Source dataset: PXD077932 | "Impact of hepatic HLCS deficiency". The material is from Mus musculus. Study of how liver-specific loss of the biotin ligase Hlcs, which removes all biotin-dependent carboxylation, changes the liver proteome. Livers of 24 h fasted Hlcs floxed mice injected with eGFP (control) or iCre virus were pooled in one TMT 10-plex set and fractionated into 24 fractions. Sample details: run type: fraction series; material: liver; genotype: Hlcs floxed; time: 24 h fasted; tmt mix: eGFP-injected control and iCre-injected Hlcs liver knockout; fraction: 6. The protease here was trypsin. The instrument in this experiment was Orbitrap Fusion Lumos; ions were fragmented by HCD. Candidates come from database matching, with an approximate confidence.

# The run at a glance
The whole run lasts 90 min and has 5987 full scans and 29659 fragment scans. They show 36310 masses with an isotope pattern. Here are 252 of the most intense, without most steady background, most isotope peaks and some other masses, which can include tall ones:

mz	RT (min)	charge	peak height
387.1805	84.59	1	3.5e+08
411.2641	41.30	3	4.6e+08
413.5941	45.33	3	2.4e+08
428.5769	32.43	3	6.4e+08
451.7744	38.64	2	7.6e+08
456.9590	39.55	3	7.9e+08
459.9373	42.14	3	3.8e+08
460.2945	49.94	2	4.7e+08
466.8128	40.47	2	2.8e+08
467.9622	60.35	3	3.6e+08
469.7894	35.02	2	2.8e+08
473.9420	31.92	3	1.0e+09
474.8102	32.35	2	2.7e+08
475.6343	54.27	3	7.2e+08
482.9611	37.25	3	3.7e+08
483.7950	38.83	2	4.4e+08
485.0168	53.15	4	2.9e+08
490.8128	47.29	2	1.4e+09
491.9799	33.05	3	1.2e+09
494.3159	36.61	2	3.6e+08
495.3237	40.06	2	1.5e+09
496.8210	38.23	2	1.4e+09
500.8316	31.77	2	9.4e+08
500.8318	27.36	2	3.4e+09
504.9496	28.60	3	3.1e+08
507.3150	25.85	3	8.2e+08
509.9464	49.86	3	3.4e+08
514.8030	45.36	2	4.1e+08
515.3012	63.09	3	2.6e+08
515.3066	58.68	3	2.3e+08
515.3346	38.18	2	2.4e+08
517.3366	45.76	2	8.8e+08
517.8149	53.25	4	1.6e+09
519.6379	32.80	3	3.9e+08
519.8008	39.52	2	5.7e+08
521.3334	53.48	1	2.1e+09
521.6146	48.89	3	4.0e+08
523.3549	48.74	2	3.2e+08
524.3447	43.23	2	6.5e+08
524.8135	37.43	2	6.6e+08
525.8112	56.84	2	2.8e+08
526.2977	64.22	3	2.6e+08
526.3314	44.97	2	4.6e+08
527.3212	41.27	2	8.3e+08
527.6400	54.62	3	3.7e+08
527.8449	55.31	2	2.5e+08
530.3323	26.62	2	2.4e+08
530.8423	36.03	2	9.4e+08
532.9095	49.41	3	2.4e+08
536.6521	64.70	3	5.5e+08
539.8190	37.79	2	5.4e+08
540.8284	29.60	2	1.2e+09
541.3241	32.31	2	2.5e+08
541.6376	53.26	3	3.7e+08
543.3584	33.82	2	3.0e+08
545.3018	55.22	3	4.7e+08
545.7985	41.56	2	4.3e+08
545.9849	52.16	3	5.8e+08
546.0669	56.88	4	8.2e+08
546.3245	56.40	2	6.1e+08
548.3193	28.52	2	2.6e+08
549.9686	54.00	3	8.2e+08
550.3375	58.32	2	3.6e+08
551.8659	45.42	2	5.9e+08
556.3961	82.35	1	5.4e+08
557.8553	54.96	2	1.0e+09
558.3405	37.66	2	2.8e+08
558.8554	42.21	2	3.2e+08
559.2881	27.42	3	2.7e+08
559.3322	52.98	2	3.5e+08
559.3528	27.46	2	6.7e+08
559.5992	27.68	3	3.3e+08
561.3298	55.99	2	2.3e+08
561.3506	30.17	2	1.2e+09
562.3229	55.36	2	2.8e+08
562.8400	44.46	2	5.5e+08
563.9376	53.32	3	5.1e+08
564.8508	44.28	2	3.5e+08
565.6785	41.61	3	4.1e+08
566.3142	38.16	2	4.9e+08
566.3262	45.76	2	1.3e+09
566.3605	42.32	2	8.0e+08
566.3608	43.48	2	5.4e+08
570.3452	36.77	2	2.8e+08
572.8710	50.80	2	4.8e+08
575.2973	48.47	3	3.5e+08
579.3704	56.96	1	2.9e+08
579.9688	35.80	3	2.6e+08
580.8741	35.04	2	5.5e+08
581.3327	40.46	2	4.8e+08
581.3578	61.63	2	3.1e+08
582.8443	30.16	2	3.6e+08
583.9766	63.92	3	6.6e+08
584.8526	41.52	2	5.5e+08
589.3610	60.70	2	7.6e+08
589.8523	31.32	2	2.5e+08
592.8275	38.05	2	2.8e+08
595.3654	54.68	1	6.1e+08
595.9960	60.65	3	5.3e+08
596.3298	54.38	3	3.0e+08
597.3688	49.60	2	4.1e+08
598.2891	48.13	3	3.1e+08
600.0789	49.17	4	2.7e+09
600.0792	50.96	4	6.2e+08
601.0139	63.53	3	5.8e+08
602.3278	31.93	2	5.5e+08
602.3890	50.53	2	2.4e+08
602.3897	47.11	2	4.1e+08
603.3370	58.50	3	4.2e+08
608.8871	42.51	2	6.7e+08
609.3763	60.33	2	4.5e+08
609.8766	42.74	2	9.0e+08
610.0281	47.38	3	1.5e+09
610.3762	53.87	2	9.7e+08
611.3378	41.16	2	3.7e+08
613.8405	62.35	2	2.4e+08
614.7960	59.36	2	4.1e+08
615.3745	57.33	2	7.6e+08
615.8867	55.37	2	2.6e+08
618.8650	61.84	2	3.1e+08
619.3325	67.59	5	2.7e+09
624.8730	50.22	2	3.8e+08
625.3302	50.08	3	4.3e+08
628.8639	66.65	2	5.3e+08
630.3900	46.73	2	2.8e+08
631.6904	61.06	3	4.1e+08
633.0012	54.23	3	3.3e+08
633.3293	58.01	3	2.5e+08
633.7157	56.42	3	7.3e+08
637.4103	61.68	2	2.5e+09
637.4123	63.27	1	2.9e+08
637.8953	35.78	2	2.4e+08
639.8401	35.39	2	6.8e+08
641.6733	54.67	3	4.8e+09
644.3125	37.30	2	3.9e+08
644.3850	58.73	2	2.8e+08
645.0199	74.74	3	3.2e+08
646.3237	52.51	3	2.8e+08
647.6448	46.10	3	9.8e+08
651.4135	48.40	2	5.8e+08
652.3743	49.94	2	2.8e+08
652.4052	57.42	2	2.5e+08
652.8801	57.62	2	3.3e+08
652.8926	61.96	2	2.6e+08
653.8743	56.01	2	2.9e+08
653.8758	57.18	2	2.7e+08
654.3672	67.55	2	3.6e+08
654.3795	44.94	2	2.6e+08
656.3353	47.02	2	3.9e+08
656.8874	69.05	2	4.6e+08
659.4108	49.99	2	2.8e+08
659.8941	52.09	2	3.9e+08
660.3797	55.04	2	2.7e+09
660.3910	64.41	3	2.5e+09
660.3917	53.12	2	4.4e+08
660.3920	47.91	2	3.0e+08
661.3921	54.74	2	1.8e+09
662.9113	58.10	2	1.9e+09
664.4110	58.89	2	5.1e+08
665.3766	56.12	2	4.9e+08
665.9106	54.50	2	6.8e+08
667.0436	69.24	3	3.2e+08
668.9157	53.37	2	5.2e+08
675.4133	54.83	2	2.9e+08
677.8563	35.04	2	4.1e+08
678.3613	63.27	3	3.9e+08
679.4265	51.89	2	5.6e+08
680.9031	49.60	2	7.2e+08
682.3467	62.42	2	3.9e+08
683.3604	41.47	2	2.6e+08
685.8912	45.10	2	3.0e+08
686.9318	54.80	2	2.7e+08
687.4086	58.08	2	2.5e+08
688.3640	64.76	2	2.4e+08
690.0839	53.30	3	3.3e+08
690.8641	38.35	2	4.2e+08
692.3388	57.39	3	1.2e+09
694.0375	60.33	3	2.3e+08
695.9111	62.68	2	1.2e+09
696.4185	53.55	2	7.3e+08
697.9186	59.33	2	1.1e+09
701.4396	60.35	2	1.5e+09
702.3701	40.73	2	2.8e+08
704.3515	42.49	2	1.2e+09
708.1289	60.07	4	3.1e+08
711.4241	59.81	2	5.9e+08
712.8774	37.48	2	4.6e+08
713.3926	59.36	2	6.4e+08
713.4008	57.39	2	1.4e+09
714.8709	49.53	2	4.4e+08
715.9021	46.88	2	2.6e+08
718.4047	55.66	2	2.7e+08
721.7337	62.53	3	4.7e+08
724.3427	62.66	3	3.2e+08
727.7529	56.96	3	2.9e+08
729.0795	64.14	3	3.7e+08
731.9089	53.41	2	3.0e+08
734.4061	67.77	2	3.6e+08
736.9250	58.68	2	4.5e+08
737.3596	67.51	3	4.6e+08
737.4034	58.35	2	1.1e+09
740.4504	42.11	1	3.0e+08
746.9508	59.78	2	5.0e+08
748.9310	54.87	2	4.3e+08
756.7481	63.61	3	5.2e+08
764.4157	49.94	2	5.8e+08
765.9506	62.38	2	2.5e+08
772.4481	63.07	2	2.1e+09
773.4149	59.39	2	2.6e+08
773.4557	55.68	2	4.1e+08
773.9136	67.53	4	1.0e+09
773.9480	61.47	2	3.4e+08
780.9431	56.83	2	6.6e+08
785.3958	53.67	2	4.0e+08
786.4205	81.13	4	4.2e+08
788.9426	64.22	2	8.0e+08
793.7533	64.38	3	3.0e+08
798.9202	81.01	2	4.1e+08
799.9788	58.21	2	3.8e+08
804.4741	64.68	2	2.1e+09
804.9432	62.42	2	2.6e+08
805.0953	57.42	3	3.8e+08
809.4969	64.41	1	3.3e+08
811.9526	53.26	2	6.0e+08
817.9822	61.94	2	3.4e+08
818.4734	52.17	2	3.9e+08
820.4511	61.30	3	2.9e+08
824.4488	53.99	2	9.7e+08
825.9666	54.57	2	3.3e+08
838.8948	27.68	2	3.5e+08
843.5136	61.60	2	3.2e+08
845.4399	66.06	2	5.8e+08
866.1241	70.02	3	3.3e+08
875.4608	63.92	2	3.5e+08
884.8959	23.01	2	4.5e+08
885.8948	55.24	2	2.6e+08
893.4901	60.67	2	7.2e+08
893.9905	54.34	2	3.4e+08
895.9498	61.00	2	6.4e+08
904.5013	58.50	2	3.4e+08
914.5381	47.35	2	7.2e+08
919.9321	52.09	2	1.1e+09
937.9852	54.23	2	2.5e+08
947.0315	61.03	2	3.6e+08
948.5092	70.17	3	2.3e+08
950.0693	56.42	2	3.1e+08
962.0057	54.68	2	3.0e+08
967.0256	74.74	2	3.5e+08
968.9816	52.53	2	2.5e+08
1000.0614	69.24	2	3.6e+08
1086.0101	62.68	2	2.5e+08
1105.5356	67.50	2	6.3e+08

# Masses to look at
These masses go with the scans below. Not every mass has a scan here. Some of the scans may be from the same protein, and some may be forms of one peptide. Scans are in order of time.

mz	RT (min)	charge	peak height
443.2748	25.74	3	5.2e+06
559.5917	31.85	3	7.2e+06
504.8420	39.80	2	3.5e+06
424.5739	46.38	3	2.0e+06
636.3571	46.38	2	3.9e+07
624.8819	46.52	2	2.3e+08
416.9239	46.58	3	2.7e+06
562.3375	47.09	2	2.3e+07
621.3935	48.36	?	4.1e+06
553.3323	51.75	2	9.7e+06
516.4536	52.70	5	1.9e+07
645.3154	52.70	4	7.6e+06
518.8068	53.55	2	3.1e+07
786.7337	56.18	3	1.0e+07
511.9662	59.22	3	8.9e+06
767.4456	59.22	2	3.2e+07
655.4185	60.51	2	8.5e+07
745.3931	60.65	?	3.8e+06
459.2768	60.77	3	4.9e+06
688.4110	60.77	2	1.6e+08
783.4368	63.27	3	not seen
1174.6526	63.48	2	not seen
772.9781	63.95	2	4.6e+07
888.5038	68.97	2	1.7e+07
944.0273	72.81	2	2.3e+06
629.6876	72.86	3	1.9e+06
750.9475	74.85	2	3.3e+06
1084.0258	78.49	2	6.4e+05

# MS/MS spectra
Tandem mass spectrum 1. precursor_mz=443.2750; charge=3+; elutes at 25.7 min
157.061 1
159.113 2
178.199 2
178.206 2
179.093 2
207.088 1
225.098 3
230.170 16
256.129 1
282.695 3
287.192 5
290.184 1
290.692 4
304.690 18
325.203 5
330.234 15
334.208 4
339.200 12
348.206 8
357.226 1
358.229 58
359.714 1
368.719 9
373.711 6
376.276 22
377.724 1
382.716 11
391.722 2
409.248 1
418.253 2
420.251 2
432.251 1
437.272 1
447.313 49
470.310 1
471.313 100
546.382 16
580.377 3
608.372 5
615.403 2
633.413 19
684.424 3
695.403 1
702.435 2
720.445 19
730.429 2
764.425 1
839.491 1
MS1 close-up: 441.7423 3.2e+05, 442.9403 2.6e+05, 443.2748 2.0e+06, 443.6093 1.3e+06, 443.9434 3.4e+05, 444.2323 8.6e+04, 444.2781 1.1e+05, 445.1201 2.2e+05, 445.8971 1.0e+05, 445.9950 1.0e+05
Matches: {"[+229.1629]-GAIHSSVAK[+229.1629]": "high, 99%"}
Source protein: ATP synthase F(1) complex subunit gamma, mitochondrial (Atp5f1c, Q91VR2)
Peak labels: int(HS-H2O) 207.088, int(HS) 225.098, cleaved tag 230.170, b1 287.192, b4^2+ 304.690, a2 330.234, b5-H2O^2+ 339.200, b5^2+ 348.206, b2 358.229, y1 376.276, b6-H2O^2+ 382.716, b6^2+ 391.722, y6-H2O^2+ 420.251, b7-H2O^2+ 432.251, precursor-H2O^3+ 437.272, y2 447.313, b3 471.313, y3 546.382, a4 580.377, b4 608.372, y4-H2O 615.403, y4 633.413, b5 695.403, y5-H2O 702.435, y5 720.445, b6-H2O 764.425, y6-H2O 839.491

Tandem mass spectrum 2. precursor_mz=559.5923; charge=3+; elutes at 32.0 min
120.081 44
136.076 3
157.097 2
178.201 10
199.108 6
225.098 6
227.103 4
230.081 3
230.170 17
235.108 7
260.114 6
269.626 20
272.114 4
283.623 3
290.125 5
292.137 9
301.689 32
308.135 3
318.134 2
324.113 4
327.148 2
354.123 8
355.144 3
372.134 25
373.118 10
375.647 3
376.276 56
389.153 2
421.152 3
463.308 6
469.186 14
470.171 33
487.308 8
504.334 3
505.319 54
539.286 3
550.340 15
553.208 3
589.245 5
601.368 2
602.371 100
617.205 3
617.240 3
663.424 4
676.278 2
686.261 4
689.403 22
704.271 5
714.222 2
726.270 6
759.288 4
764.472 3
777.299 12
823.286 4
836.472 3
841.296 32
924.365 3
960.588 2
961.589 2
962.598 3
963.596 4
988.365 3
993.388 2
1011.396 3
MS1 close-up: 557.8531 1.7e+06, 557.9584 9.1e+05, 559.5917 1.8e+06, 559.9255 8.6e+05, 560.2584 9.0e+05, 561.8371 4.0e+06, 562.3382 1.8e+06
Matches: {"HSM[+15.9949]PPC[+57.0215]DFSPEK[+229.1629]": "high, 99%"}
Source protein: Alanine--glyoxylate aminotransferase 2, mitochondrial (Agxt2, Q3UEG6)
Peak labels: immonium F 120.081, int(PE-CO) 199.108, b2 225.098, int(PE) 227.103, cleaved tag 230.170, int(FS) 235.108, b5^2+ 283.623, y3^2+ 301.689, b3-CH4SO 308.135, b3-H2O 354.123, int(PPC[+57.0215]) 355.144, b3 372.134, int(PC[+57.0215]D) 373.118, y1 376.276, b7^2+ 421.152, b4 469.186, int(PPC[+57.0215]D) 470.171, y2-H2O 487.308, y2 505.319, y3 602.371, int(PPC[+57.0215]DF) 617.240, y4 689.403, int(PPC[+57.0215]DFS) 704.271, b6 726.270, b7-CH4SO 777.299, b7-H2O 823.286, y5 836.472, b7 841.296, b8-CH4SO 924.365, b8 988.365, b9-CH4SO 1011.396

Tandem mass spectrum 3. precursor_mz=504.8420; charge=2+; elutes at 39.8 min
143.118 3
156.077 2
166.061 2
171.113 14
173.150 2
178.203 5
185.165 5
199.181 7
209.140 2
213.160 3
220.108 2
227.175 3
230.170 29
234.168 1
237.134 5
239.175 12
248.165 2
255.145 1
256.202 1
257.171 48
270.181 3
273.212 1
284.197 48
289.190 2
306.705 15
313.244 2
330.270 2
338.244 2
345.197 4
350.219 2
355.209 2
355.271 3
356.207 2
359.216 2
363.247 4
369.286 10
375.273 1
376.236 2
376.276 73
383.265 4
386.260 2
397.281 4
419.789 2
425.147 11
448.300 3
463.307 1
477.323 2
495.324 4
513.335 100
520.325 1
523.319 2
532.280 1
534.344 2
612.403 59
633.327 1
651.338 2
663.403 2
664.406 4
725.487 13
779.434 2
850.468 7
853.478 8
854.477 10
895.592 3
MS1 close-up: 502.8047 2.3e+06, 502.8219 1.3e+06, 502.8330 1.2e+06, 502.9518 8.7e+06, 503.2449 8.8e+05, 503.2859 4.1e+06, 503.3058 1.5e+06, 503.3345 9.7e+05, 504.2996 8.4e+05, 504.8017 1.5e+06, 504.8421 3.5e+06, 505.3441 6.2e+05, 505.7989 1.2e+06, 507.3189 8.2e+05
Matches: {"IGLIVHK[+229.1629]": "high, 99%"}
Source protein: 4-hydroxy-2-oxoglutarate aldolase, mitochondrial (Hoga1, Q9DCU9)
Peak labels: a2 143.118, b2 171.113, int(IV-CO) 185.165, int(LI-CO) 199.181, int(VH-CO) 209.140, int(IV) 213.160, int(LI) 227.175, cleaved tag 230.170, int(VH) 237.134, a3 256.202, b3 284.197, int(IVH) 350.219, y4^2+ 363.247, a4 369.286, y1 376.276, int(GLIV) 383.265, b4 397.281, y5^2+ 419.789, y6^2+ 448.300, y2-H2O 495.324, y2 513.335, y3 612.403, y4 725.487, y6 895.592

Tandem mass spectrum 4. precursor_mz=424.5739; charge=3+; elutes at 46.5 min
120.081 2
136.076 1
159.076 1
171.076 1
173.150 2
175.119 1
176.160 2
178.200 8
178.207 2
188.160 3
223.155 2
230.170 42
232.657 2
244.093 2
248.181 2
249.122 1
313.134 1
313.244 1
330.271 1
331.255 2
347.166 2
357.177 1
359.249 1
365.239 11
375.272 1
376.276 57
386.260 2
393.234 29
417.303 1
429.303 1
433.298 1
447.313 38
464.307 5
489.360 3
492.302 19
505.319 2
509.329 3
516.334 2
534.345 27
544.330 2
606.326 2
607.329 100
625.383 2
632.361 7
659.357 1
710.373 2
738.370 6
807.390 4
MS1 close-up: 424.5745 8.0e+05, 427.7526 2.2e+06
Matches: {"[+229.1629]-YVDMSAK[+229.1629]": "high, 99%"}
Source protein: ATP synthase peripheral stalk subunit OSCP, mitochondrial (Atp5po, Q9DB20)
Peak labels: immonium Y 136.076, int(SA) 159.076, cleaved tag 230.170, y1-NH3 359.249, a1 365.239, y1 376.276, b1 393.234, y2-H2O 429.303, y2 447.313, a2 464.307, b2 492.302, y3-H2O 516.334, y3 534.345, b3 607.329, a4 710.373, b4 738.370, b5-H2O 807.390

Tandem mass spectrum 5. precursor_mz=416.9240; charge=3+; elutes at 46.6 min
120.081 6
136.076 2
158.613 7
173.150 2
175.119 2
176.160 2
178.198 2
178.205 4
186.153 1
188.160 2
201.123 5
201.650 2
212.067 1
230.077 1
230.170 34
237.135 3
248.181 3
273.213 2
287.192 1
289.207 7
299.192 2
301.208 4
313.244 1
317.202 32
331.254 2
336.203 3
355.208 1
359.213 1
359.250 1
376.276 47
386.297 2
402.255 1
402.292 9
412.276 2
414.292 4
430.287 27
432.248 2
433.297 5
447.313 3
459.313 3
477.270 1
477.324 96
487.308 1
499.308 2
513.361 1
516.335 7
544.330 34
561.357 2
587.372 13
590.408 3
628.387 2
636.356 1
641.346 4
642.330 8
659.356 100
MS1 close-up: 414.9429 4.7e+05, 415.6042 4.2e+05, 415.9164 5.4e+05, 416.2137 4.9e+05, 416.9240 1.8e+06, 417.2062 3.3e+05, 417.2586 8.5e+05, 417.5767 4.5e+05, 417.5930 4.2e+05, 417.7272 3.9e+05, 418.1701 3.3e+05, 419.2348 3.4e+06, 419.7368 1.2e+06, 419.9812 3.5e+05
Matches: {"[+229.1629]-SLNDITK[+229.1629]": "high, 98%"}
Source protein: ATP synthase peripheral stalk subunit OSCP, mitochondrial (Atp5po, Q9DB20)
Peak labels: int(ND) 230.077, cleaved tag 230.170, y3-NH3^2+ 287.192, a1 289.207, b1 317.202, y1-NH3 359.250, y1 376.276, a2 402.292, b2-H2O 412.276, b2 430.287, y2-H2O 459.313, y2 477.324, a3 516.335, b3 544.330, y3 590.408, b4-H2O 641.346, b4-NH3 642.330, b4 659.356

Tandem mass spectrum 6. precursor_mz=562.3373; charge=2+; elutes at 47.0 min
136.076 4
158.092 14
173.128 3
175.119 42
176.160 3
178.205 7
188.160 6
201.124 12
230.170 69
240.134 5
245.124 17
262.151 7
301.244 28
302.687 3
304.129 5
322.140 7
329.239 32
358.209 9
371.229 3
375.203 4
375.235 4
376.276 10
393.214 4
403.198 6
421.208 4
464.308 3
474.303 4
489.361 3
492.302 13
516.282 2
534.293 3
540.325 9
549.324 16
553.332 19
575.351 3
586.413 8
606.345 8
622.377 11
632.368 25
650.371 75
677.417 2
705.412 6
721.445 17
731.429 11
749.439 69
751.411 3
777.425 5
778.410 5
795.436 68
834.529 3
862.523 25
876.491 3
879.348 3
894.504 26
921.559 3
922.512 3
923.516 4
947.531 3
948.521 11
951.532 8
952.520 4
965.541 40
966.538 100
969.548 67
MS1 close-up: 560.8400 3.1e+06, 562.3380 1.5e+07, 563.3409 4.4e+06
Matches: {"[+229.1629]-VYGTVLSR": "high, 99%"}
Source protein: Alpha-aminoadipic semialdehyde synthase, mitochondrial (Aass, Q99K67)
Peak labels: immonium Y 136.076, y1-NH3 158.092, int(TV-CO) 173.128, y1 175.119, int(TV) 201.124, cleaved tag 230.170, y2-NH3 245.124, y2 262.151, a1 301.244, int(YGT-H2O) 304.129, int(YGT) 322.140, b1 329.239, y3-NH3 358.209, int(GTVL) 371.229, y3 375.235, int(YGTV) 421.208, a2 464.308, y4 474.303, b2 492.302, b3 549.324, precursor-H2O^2+ 553.332, y5 575.351, a4 622.377, y6 632.368, b4 650.371, a5 721.445, b5-H2O 731.429, b5 749.439, y7-H2O 777.425, y7-NH3 778.410, y7 795.436, a6 834.529, b6 862.523

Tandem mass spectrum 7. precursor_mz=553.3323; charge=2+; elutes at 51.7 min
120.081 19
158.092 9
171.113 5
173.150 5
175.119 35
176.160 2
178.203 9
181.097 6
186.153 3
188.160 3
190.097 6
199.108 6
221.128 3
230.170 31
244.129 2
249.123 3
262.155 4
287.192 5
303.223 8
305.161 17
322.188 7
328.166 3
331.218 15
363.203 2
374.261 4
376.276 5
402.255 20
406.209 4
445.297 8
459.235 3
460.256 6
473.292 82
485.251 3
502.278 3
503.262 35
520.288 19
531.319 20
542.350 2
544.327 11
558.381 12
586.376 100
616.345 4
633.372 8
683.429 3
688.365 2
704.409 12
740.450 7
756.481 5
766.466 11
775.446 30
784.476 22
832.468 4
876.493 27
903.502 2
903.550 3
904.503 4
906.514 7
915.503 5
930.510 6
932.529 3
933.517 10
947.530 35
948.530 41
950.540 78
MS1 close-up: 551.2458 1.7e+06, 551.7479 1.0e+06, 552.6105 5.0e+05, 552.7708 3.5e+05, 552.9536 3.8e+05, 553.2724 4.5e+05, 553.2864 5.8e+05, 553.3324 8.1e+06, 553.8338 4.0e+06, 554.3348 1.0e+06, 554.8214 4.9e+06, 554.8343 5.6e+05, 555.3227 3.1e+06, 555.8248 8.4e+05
Matches: {"[+229.1629]-TAALPTFR": "high, 99%"}
Source protein: Cell cycle control protein 50A (Tmem30a, Q8VEK0) (or a close relative)
Peak labels: immonium F 120.081, y1-NH3 158.092, int(PT-CO) 171.113, y1 175.119, int(PT-H2O) 181.097, int(PT) 199.108, int(TF-CO) 221.128, cleaved tag 230.170, int(TF) 249.123, a1 303.223, y2-NH3 305.161, y2 322.188, b1 331.218, a2 374.261, b2 402.255, y3-NH3 406.209, a3 445.297, b3 473.292, y4-H2O 502.278, y4-NH3 503.262, y4 520.288, precursor-H2O^2+ 544.327, a4 558.381, b4 586.376, y5-NH3 616.345, y5 633.372, b5 683.429, y6 704.409, a6 756.481, b6-H2O 766.466, y7 775.446, b6 784.476

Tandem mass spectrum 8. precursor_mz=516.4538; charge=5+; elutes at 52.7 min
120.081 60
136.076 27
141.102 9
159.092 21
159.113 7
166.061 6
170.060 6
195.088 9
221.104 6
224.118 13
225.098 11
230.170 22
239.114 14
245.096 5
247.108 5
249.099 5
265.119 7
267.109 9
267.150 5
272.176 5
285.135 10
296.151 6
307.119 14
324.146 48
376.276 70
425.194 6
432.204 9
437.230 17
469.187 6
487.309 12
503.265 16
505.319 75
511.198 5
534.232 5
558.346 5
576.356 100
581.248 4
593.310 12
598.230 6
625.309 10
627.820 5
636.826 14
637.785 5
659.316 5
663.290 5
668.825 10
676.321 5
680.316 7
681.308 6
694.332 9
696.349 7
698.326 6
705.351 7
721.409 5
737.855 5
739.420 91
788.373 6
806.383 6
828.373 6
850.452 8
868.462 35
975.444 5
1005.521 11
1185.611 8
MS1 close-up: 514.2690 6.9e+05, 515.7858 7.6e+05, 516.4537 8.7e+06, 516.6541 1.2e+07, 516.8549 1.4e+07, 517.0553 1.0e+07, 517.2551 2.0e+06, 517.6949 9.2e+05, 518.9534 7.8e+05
Matches: {"LWHTSSVFFHSPM[+15.9949]HEYAEK[+229.1629]": "fairly high, 90%", "LWHTSSVFFHSP[+15.9949]MHEYAEK[+229.1629]": "very low, 5%"}
Too few site-determining ions to place the modification firmly.
Source protein: Alanine--glyoxylate aminotransferase 2, mitochondrial (Agxt2, Q3UEG6)
Peak labels under the best match: immonium F 120.081, immonium Y 136.076, immonium W 159.092, int(HT-H2O) 221.104, int(HS) 225.098, cleaved tag 230.170, int(HT) 239.114, int(PM[+15.9949]) 245.096, int(HE-H2O) 249.099, int(HE) 267.109, a2 272.176, int(FH) 285.135, int(WH-CO) 296.151, int(WH) 324.146, y1 376.276, int(WHT) 425.194, int(FFH) 432.204, b3 437.230, int(HSPM[+15.9949]) 469.187, y2-H2O 487.309, y6^2+ 503.265, y2 505.319, int(PM[+15.9949]HE) 511.198, y3-H2O 558.346, y3 576.356, b5 625.309, y9-CH4SO^2+ 636.826, y9^2+ 668.825, b6-H2O 694.332, y4-H2O 721.409, y4 739.420, y5-H2O 850.452, y5 868.462, y6 1005.521, y8-CH4SO 1185.611

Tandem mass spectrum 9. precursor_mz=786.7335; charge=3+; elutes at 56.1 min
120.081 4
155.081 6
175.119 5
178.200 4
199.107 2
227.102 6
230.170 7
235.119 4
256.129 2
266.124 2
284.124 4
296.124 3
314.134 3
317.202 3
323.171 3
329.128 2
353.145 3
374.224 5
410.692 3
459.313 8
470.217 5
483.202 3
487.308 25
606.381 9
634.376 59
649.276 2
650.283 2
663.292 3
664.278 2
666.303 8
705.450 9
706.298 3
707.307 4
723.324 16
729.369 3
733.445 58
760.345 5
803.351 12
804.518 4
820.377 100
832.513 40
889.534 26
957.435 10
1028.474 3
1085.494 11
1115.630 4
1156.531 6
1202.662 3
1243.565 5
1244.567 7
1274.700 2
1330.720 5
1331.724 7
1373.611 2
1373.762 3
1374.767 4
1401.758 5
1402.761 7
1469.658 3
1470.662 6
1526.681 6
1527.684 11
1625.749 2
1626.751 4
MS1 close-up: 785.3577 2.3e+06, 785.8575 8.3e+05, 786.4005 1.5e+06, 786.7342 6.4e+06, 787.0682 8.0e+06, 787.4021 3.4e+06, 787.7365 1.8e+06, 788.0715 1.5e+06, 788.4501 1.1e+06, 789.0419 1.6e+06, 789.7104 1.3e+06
Matches: {"[+229.1629]-SGLFVVGPESAGAHPGPAC[+57.0215]YR": "high, 99%"}
Source protein: 5-oxoprolinase (Oplah, Q8K010)
Peak labels: immonium F 120.081, int(GP) 155.081, y1 175.119, int(PE-CO) 199.107, int(PE) 227.102, cleaved tag 230.170, int(HP) 235.119, int(GAH) 266.124, int(GPE) 284.124, int(PES-H2O) 296.124, int(PES) 314.134, b1 317.202, int(PGPA) 323.171, int(PAC[+57.0215]) 329.128, b2 374.224, y7^2+ 410.692, a3 459.313, int(PGPAC[+57.0215]) 483.202, b3 487.308, a4 606.381, b4 634.376, y5-NH3 649.276, y5 666.303, a5 705.450, y6-NH3 706.298, y6 723.324, b5 733.445, y7-NH3 803.351, a6 804.518, y7 820.377, b6 832.513, b7 889.534, y8 957.435, y9 1028.474, y10 1085.494, b9 1115.630, y11 1156.531, b10 1202.662, y12 1243.565, y12 isotope 1244.567, b12 1330.720, b12 isotope 1331.724, a13 1373.762, a13 isotope 1374.767, b13 1401.758, b13 isotope 1402.761, y14 1469.658, y15 1526.681, y15 isotope 1527.684, y16 1625.749, y16 isotope 1626.751

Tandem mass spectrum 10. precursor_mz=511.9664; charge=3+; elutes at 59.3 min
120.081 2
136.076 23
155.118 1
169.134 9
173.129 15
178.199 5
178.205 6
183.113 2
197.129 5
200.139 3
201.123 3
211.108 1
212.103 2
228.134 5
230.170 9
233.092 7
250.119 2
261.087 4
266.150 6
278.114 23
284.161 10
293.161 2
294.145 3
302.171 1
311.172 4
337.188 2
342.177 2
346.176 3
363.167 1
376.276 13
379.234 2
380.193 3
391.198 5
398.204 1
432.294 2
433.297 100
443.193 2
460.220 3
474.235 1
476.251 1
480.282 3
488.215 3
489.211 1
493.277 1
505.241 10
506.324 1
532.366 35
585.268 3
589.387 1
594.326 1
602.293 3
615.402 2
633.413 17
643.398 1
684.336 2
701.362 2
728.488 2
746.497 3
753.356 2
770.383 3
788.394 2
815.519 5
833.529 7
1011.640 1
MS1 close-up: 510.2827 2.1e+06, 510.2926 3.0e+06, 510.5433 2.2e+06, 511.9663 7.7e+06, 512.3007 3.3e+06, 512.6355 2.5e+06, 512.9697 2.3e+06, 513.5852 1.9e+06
Matches: {"YNINPVSLTVGK[+229.1629]": "high, 99%"}
Source protein: Alpha-aminoadipic semialdehyde synthase, mitochondrial (Aass, Q99K67)
Peak labels: immonium Y 136.076, int(PV-CO) 169.134, int(SL-CO) 173.129, int(SL-H2O) 183.113, int(PV) 197.129, int(NI-CO) 200.139, int(SL) 201.123, int(NP) 212.103, int(NI) 228.134, cleaved tag 230.170, a2 250.119, b2-NH3 261.087, int(PVS-H2O) 266.150, b2 278.114, int(PVS) 284.161, int(SLT) 302.171, int(NPV) 311.172, int(NIN) 342.177, y1 376.276, b3 391.198, int(NPVS) 398.204, y2 433.297, b4-NH3 488.215, b4 505.241, y8-H2O^2+ 506.324, y3 532.366, b5-NH3 585.268, b5 602.293, y4-H2O 615.402, y4 633.413, b6-NH3 684.336, b6 701.362, y5-H2O 728.488, y5 746.497, b7-H2O 770.383, b7 788.394, y6-H2O 815.519, y6 833.529, y8-H2O 1011.640

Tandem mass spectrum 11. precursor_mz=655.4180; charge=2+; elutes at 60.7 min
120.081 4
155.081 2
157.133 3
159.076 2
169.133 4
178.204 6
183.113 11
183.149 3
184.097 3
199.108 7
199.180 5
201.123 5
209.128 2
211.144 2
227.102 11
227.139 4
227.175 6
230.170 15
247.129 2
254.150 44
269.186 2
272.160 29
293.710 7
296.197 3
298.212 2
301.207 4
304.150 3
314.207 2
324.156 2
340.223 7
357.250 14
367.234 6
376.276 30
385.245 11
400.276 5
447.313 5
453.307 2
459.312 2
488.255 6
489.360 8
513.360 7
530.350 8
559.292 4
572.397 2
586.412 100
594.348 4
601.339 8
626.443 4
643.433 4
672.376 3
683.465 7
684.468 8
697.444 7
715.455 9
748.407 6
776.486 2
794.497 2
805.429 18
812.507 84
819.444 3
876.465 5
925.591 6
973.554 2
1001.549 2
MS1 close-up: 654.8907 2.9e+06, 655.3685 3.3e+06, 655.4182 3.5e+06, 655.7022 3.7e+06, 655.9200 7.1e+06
Matches: {"LSALLPEPLK[+229.1629]": "high, 99%"}
Source protein: Alanine--glyoxylate aminotransferase 2, mitochondrial (Agxt2, Q3UEG6)
Peak labels: int(SA) 159.076, b2-H2O 183.113, int(LP-CO) 183.149, int(PE-CO) 199.108, int(LL-CO) 199.180, b2 201.123, int(LP) 211.144, int(PE) 227.102, int(LL) 227.175, cleaved tag 230.170, b3-H2O 254.150, b3 272.160, int(ALL) 298.212, int(PEP) 324.156, a4 357.250, b4-H2O 367.234, y1 376.276, b4 385.245, y2 489.360, y3 586.412, y4-H2O 697.444, y4 715.455, y5-H2O 794.497, y5 812.507, y6 925.591

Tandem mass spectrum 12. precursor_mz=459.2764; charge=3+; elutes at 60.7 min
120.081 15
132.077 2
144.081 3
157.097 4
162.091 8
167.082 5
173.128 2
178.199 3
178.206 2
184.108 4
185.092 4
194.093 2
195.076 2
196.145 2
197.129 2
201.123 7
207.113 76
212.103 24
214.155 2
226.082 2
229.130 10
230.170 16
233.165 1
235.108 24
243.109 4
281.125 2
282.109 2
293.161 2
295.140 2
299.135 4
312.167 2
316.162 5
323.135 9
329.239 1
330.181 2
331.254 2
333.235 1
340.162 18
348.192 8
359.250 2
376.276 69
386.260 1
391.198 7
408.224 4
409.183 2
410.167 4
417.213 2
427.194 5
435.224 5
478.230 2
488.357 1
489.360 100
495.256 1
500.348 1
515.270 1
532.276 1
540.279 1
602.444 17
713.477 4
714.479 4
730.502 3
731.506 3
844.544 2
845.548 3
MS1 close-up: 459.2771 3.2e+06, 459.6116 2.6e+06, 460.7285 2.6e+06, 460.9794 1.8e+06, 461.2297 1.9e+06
Matches: {"SFLSPNQILK[+229.1629]": "high, 99%"}
Source protein: ATP synthase peripheral stalk subunit OSCP, mitochondrial (Atp5po, Q9DB20)
Peak labels: immonium F 120.081, int(SP-CO) 157.097, int(SP-H2O) 167.082, int(LS-CO) 173.128, int(PN-CO) 184.108, int(SP) 185.092, int(LS) 201.123, a2 207.113, int(PN) 212.103, cleaved tag 230.170, b2 235.108, int(NQ) 243.109, int(SPN-H2O) 281.125, int(SPN) 299.135, b3-H2O 330.181, int(PNQ) 340.162, b3 348.192, y1-NH3 359.250, y1 376.276, b4-H2O 417.213, int(SPNQ) 427.194, b4 435.224, y2 489.360, b5 532.276, y3 602.444, y4-NH3 713.477, y4 730.502, y5 844.544

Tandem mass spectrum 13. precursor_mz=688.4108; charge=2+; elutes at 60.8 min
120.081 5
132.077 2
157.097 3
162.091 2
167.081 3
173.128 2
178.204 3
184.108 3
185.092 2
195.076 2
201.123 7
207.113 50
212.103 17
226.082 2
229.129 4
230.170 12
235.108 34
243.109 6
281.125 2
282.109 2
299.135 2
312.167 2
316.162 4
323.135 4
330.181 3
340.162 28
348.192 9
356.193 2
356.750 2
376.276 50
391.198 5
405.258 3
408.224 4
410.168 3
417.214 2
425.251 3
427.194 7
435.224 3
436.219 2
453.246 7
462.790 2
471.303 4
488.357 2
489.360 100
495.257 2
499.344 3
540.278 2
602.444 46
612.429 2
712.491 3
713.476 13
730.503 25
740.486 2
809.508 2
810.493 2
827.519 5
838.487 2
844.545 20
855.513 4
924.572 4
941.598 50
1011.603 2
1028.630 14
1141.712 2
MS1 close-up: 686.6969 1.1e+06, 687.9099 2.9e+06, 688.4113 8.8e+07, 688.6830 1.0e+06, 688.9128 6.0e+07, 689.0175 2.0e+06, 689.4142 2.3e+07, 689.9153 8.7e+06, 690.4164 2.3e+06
The same neutral mass as scan 12, at another charge and at about the same time. Recurring here: that scan's b2, b3, b4, y1, y2, y3, y4 and y5.
Matches: {"SFLSPNQILK[+229.1629]": "high, 99%"}
Source protein: ATP synthase peripheral stalk subunit OSCP, mitochondrial (Atp5po, Q9DB20)
Peak labels: immonium F 120.081, int(SP-CO) 157.097, int(SP-H2O) 167.081, int(LS-CO) 173.128, int(PN-CO) 184.108, int(SP) 185.092, int(LS) 201.123, a2 207.113, int(PN) 212.103, cleaved tag 230.170, b2 235.108, int(NQ) 243.109, int(SPN-H2O) 281.125, int(SPN) 299.135, b3-H2O 330.181, int(PNQ) 340.162, b3 348.192, int(NQI) 356.193, y1 376.276, b4-H2O 417.214, int(SPNQ) 427.194, b4 435.224, int(PNQI) 453.246, y6-NH3^2+ 462.790, y6^2+ 471.303, y2 489.360, y3 602.444, y4-H2O 712.491, y4-NH3 713.476, y4 730.503, y5-NH3 827.519, y5 844.545, y6-NH3 924.572, y6 941.598, y7-NH3 1011.603, y7 1028.630, y8 1141.712

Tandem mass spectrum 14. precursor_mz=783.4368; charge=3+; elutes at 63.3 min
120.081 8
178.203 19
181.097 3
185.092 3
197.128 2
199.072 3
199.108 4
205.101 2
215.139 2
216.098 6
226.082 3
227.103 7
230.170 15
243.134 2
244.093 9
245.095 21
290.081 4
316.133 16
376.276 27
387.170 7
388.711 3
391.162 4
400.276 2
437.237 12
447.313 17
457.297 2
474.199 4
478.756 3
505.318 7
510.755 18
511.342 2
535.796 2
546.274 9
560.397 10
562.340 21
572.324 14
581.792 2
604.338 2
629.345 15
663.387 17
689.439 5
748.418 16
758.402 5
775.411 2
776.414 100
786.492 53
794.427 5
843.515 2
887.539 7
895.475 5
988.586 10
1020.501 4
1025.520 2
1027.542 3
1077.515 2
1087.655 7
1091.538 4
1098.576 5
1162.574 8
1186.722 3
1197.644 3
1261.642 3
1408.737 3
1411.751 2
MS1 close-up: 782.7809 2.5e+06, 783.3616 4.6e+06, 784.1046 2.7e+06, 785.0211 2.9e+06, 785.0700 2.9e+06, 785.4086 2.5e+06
Matches: {"[+229.1629]-GIGN[+0.9840]GFPM[+15.9949]AAVVTTPEIAK[+229.1629]": "high, 99%"}
Source protein: Alanine--glyoxylate aminotransferase 2, mitochondrial (Agxt2, Q3UEG6)
Peak labels: immonium F 120.081, int(TP-H2O) 181.097, int(TP) 199.108, int(EI-CO) 215.139, int(PE) 227.103, cleaved tag 230.170, int(EI) 243.134, int(PM[+15.9949]) 245.095, int(PM[+15.9949]A) 316.133, y1 376.276, int(PM[+15.9949]AA) 387.170, b2 400.276, y2 447.313, b3 457.297, y3 560.397, b4 572.324, b5 629.345, y4 689.439, a6 748.418, b6-H2O 758.402, b6 776.414, y5 786.492, y6 887.539, y7 988.586, b8 1020.501, b9-CH4SO 1027.542, y8 1087.655, b9 1091.538, b10-CH4SO 1098.576, b10 1162.574, y9 1186.722, b11-CH4SO 1197.644, b11 1261.642

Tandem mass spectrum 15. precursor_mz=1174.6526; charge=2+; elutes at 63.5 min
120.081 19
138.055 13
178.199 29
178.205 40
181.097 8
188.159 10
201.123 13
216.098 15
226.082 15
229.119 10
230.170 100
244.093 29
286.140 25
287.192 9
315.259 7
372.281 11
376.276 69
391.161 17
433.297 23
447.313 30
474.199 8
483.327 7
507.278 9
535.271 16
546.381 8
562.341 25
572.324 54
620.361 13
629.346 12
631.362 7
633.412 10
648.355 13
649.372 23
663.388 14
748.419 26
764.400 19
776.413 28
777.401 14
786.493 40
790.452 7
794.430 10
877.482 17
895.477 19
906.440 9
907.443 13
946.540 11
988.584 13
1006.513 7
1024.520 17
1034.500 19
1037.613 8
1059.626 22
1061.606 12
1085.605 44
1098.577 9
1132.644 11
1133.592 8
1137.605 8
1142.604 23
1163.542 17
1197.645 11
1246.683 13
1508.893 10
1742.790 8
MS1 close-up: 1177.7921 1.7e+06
Same neutral mass as scan 14, in a different charge state and at about the same time. Recurring here: scan 14's b4, b5, b6, y1, y2, y5 and y7.
Matches: {"[+229.1629]-GIGN[+0.9840]GFPM[+15.9949]AAVVTTPEIAK[+229.1629]": "fairly high, 85%", "other": "very low, 15%"}
Source protein: Alanine--glyoxylate aminotransferase 2, mitochondrial (Agxt2, Q3UEG6)
Peak labels: immonium F 120.081, cleaved tag 230.170, int(IGN[+0.9840]) 286.140, b1 287.192, a2 372.281, y1 376.276, y2 447.313, b4 572.324, b5 629.346, a6 748.419, b6 776.413, y5 786.493, y7 988.584, b10-CH4SO 1098.577, b11-CH4SO 1197.645, y13-CH4SO 1508.893

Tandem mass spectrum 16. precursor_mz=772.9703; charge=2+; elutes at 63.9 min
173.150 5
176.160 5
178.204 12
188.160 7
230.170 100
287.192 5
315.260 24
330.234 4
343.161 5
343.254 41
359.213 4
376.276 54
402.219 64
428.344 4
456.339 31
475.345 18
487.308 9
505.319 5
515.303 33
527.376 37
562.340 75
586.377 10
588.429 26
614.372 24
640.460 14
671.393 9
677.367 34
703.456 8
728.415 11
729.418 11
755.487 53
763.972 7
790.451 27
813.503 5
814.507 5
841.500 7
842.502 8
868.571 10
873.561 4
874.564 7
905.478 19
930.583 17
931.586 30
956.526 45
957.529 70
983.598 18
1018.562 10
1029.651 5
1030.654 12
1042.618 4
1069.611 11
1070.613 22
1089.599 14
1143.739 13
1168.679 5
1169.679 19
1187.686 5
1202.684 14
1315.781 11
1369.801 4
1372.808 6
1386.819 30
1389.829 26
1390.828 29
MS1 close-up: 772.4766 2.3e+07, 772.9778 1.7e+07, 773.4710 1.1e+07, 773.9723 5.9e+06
Matches: {"[+229.1629]-IIAIDIN[+0.9840]GEK[+229.1629]": "high, 99%"}
Source protein: Alcohol dehydrogenase 4 (Class II), pi polypeptide (Adh4, Q496S1)
Peak labels: cleaved tag 230.170, a1 315.260, b1 343.254, y1 376.276, a2 428.344, b2 456.339, y2-H2O 487.308, y2 505.319, b3 527.376, y3 562.340, b4 640.460, y4 677.367, b5 755.487, y5 790.451, b6 868.571, y6 905.478, b7 983.598, y7 1018.562, y8 1089.599, y9 1202.684

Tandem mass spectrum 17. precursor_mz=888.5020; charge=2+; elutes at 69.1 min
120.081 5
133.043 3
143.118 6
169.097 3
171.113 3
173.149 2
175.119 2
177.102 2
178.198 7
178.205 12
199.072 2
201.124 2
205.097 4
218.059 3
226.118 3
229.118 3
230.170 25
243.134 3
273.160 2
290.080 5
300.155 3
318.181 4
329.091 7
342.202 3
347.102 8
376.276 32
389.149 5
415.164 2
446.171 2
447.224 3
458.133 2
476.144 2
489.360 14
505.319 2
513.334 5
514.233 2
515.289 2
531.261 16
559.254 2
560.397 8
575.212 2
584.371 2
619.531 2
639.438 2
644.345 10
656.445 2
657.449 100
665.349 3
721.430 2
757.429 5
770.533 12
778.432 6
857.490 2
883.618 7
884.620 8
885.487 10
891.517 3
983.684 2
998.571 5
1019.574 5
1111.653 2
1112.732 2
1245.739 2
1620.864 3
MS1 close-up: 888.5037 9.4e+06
Matches: {"[+229.1629]-GEDLIQILC[+57.0215]EK[+229.1629]": "high, 99%"}
Source protein: Hematopoietic progenitor cell antigen CD34 (Cd34, Q64314)
Peak labels: immonium C(cam) 133.043, cleaved tag 230.170, int(DLI) 342.202, y1 376.276, y2 505.319, b3 531.261, b4 644.345, y3 665.349, b5 757.429, y4 778.432, a6 857.490, b6 885.487, y5 891.517, b7 998.571, y6 1019.574, b8 1111.653, y8 1245.739

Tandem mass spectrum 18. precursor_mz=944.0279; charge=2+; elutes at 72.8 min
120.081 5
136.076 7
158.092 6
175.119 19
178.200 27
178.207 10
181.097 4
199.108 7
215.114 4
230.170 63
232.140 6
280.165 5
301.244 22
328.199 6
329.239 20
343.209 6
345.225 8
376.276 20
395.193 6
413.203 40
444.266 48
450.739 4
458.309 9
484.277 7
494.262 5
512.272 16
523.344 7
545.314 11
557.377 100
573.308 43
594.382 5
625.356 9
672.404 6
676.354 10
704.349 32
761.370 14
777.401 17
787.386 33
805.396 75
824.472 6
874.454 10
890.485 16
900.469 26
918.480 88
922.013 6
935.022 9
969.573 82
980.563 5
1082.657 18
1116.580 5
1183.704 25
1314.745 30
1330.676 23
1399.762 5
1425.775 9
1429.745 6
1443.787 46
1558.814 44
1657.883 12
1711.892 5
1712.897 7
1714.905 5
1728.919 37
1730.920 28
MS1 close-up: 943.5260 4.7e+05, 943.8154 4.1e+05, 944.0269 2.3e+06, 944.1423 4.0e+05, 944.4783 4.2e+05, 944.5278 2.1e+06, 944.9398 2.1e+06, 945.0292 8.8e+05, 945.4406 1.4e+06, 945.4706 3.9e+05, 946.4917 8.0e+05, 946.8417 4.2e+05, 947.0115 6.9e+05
Matches: {"[+229.1629]-VDEMTIPTVDVILGR": "high, 99%"}
Source protein: Alcohol dehydrogenase 4 (Class II), pi polypeptide (Adh4, Q496S1)
Peak labels: y1-NH3 158.092, y1 175.119, int(PT-H2O) 181.097, int(PT) 199.108, y2-NH3 215.114, cleaved tag 230.170, y2 232.140, a1 301.244, y3-NH3 328.199, b1 329.239, y3 345.225, int(PTVD) 413.203, b2 444.266, y4 458.309, int(PTVDV) 512.272, a3 545.314, y5 557.377, b3 573.308, int(PTVDVI) 625.356, y6 672.404, a4 676.354, b4 704.349, a5 777.401, b5-H2O 787.386, b5 805.396, a6 890.485, b6-H2O 900.469, b6 918.480, precursor-H2O^2+ 935.022, y9 969.573, y10 1082.657, b8 1116.580, y11 1183.704, y12 1314.745, b10 1330.676, y13-H2O 1425.775, b11 1429.745, y13 1443.787, y14 1558.814

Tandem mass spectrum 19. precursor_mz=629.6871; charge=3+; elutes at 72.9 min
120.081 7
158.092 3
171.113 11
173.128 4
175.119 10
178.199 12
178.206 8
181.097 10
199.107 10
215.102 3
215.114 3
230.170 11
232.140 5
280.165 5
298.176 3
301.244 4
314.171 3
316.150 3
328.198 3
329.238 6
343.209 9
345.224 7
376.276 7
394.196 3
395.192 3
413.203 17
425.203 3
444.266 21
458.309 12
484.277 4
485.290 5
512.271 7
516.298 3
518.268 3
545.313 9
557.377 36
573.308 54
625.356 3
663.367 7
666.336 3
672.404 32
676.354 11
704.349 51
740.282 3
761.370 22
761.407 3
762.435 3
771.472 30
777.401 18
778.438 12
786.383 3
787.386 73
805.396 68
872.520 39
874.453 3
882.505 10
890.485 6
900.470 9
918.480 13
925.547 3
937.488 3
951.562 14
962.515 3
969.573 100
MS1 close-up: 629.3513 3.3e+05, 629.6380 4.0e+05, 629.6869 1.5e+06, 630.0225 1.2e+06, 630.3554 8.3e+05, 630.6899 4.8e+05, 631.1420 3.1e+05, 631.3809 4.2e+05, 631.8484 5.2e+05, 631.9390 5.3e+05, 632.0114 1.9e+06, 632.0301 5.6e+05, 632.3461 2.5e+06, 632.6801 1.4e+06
Same neutral mass as scan 18, at another charge and at about the same time. The peaks in common include that scan's b6, y1, y2, y3, y4, y5, y6 and y9.
Matches: {"[+229.1629]-VDEMTIPTVDVILGR": "high, 99%"}
Source protein: Alcohol dehydrogenase 4 (Class II), pi polypeptide (Adh4, Q496S1)
Peak labels: y1-NH3 158.092, int(LG) 171.113, y1 175.119, int(PT-H2O) 181.097, int(PT) 199.107, int(VD) 215.102, y2-NH3 215.114, cleaved tag 230.170, y2 232.140, int(PTV-H2O) 280.165, int(PTV) 298.176, a1 301.244, int(VDV) 314.171, int(TVD) 316.150, y3-NH3 328.198, b1 329.238, y3 345.224, int(PTVD) 413.203, b2 444.266, y4 458.309, y9^2+ 485.290, int(PTVDV) 512.271, a3 545.313, y5 557.377, b3 573.308, int(PTVDVI) 625.356, y6 672.404, a4 676.354, b4 704.349, y7 771.472, a5 777.401, b5-H2O 787.386, b5 805.396, y8 872.520, a6 890.485, b6-H2O 900.470, b6 918.480, y9-H2O 951.562, y9 969.573

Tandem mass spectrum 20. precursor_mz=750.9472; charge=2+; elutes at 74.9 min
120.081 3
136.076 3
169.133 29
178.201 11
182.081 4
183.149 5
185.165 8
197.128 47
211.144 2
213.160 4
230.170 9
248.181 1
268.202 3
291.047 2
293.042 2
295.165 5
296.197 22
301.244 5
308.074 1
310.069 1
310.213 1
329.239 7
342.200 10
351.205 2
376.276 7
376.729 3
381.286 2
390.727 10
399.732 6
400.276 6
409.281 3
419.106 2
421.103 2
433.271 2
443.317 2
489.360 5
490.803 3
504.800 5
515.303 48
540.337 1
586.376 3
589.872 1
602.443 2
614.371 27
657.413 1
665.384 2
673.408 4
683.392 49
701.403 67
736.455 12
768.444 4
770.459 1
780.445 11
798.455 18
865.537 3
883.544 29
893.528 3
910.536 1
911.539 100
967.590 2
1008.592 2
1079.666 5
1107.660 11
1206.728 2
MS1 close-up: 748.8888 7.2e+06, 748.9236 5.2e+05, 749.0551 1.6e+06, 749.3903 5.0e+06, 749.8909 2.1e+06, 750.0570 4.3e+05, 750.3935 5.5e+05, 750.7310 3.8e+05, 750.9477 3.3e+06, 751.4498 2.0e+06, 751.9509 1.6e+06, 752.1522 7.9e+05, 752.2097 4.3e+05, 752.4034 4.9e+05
Matches: {"[+229.1629]-VADVSPIPVVLY": "high, 99%"}
Source protein: 4-hydroxy-2-oxoglutarate aldolase, mitochondrial (Hoga1, Q9DCU9)
Peak labels: immonium Y 136.076, int(PV-CO) 169.133, y1 182.081, int(PI-CO) 183.149, int(VL-CO) 185.165, int(PV) 197.128, int(PI) 211.144, int(VL) 213.160, cleaved tag 230.170, y2 295.165, int(PVV) 296.197, a1 301.244, int(IPV) 310.213, b1 329.239, b2 400.276, int(IPVV) 409.281, b3 515.303, a4 586.376, b4 614.371, a5 673.408, b5-H2O 683.392, b5 701.403, a6 770.459, b6-H2O 780.445, b6 798.455, a7 883.544, b7-H2O 893.528, b7 911.539, b8 1008.592, a9 1079.666, b9 1107.660, b10 1206.728

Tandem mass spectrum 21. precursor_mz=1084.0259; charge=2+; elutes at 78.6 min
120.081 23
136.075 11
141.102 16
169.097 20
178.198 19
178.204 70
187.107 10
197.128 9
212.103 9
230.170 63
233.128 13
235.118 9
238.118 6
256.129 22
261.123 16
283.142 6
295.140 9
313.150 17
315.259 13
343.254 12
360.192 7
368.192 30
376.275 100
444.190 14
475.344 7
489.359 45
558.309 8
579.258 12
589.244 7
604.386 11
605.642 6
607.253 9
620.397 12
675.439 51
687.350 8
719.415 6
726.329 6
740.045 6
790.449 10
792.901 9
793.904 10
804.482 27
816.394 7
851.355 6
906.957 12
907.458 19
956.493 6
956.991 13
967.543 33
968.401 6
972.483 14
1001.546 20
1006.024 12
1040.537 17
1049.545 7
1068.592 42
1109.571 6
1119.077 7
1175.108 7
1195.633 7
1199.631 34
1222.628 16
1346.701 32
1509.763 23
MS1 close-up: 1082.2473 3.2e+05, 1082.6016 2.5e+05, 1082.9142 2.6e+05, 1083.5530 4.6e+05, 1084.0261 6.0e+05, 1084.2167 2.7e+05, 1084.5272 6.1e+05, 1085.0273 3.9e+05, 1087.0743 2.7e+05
Matches: {"DVPASGMYFMTYEWLK[+229.1629]": "high, 99%"}
Source protein: Mitochondrial carnitine/acylcarnitine carrier protein (Slc25a20, Q9Z2Z6)
Peak labels: immonium F 120.081, immonium Y 136.075, a2 187.107, cleaved tag 230.170, int(PAS-H2O) 238.118, int(PAS) 256.129, int(PASG) 313.150, y1 376.275, int(PASGM) 444.190, y2 489.359, int(PASGMY) 607.253, y3 675.439, y4 804.482, y5 967.543, y6 1068.592, y7 1199.631, y8 1346.701, y9 1509.763

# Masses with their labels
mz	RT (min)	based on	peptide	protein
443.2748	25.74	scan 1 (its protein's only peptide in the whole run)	[+229.1629]-GAIHSSVAK[+229.1629]	Atp5f1c (rests on one peptide)
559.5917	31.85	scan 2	HSM[+15.9949]PPC[+57.0215]DFSPEK[+229.1629]	Agxt2
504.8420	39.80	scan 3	IGLIVHK[+229.1629]	Hoga1
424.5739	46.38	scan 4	[+229.1629]-YVDMSAK[+229.1629]	Atp5po
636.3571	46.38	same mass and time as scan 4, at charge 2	[+229.1629]-YVDMSAK[+229.1629]	Atp5po
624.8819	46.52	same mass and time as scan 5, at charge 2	[+229.1629]-SLNDITK[+229.1629]	Atp5po
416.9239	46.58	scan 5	[+229.1629]-SLNDITK[+229.1629]	Atp5po
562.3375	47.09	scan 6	[+229.1629]-VYGTVLSR	Aass
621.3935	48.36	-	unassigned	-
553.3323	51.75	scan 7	[+229.1629]-TAALPTFR	Tmem30a (or a close relative)
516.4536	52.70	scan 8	LWHTSSVFFHSPM[+15.9949]HEYAEK[+229.1629] (site uncertain)	Agxt2
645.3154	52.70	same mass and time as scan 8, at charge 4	LWHTSSVFFHSPM[+15.9949]HEYAEK[+229.1629] (site uncertain)	Agxt2
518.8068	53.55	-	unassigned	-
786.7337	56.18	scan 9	[+229.1629]-SGLFVVGPESAGAHPGPAC[+57.0215]YR	Oplah
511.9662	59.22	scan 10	YNINPVSLTVGK[+229.1629]	Aass
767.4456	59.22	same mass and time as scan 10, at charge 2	YNINPVSLTVGK[+229.1629]	Aass
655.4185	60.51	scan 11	LSALLPEPLK[+229.1629]	Agxt2
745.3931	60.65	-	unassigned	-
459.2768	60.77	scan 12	SFLSPNQILK[+229.1629]	Atp5po
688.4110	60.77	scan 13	SFLSPNQILK[+229.1629]	Atp5po
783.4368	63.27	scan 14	[+229.1629]-GIGN[+0.9840]GFPM[+15.9949]AAVVTTPEIAK[+229.1629]	Agxt2
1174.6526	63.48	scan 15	[+229.1629]-GIGN[+0.9840]GFPM[+15.9949]AAVVTTPEIAK[+229.1629]	Agxt2
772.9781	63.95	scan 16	[+229.1629]-IIAIDIN[+0.9840]GEK[+229.1629]	Adh4
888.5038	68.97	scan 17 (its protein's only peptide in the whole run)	[+229.1629]-GEDLIQILC[+57.0215]EK[+229.1629]	Cd34 (rests on one peptide)
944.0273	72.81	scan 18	[+229.1629]-VDEMTIPTVDVILGR	Adh4
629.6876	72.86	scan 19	[+229.1629]-VDEMTIPTVDVILGR	Adh4
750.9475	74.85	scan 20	[+229.1629]-VADVSPIPVVLY	Hoga1
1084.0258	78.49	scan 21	DVPASGMYFMTYEWLK[+229.1629]	Slc25a20

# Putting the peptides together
- Scans 2, 8, 11, 14 and 15: 4 peptides of Alanine--glyoxylate aminotransferase 2, mitochondrial (Agxt2, Q3UEG6). These scans cover residues 45-56, 133-161 and 350-368 of its 513 residues.
- Scans 3 and 20: 2 peptides of 4-hydroxy-2-oxoglutarate aldolase, mitochondrial (Hoga1, Q9DCU9). These scans cover residues 151-162 and 199-205 of its 321 residues.
- Scans 4, 5, 12 and 13: 3 peptides of ATP synthase peripheral stalk subunit OSCP, mitochondrial (Atp5po, Q9DB20). These scans cover residues 91-97, 163-172 and 193-199 of its 213 residues.
- Scans 6 and 10: 2 peptides of Alpha-aminoadipic semialdehyde synthase, mitochondrial (Aass, Q99K67). These scans cover residues 260-267 and 524-535 of its 926 residues.
- Scans 16, 18 and 19: 2 peptides of Alcohol dehydrogenase 4 (Class II), pi polypeptide (Adh4, Q496S1). These scans cover residues 224-233 and 301-315 of its 377 residues.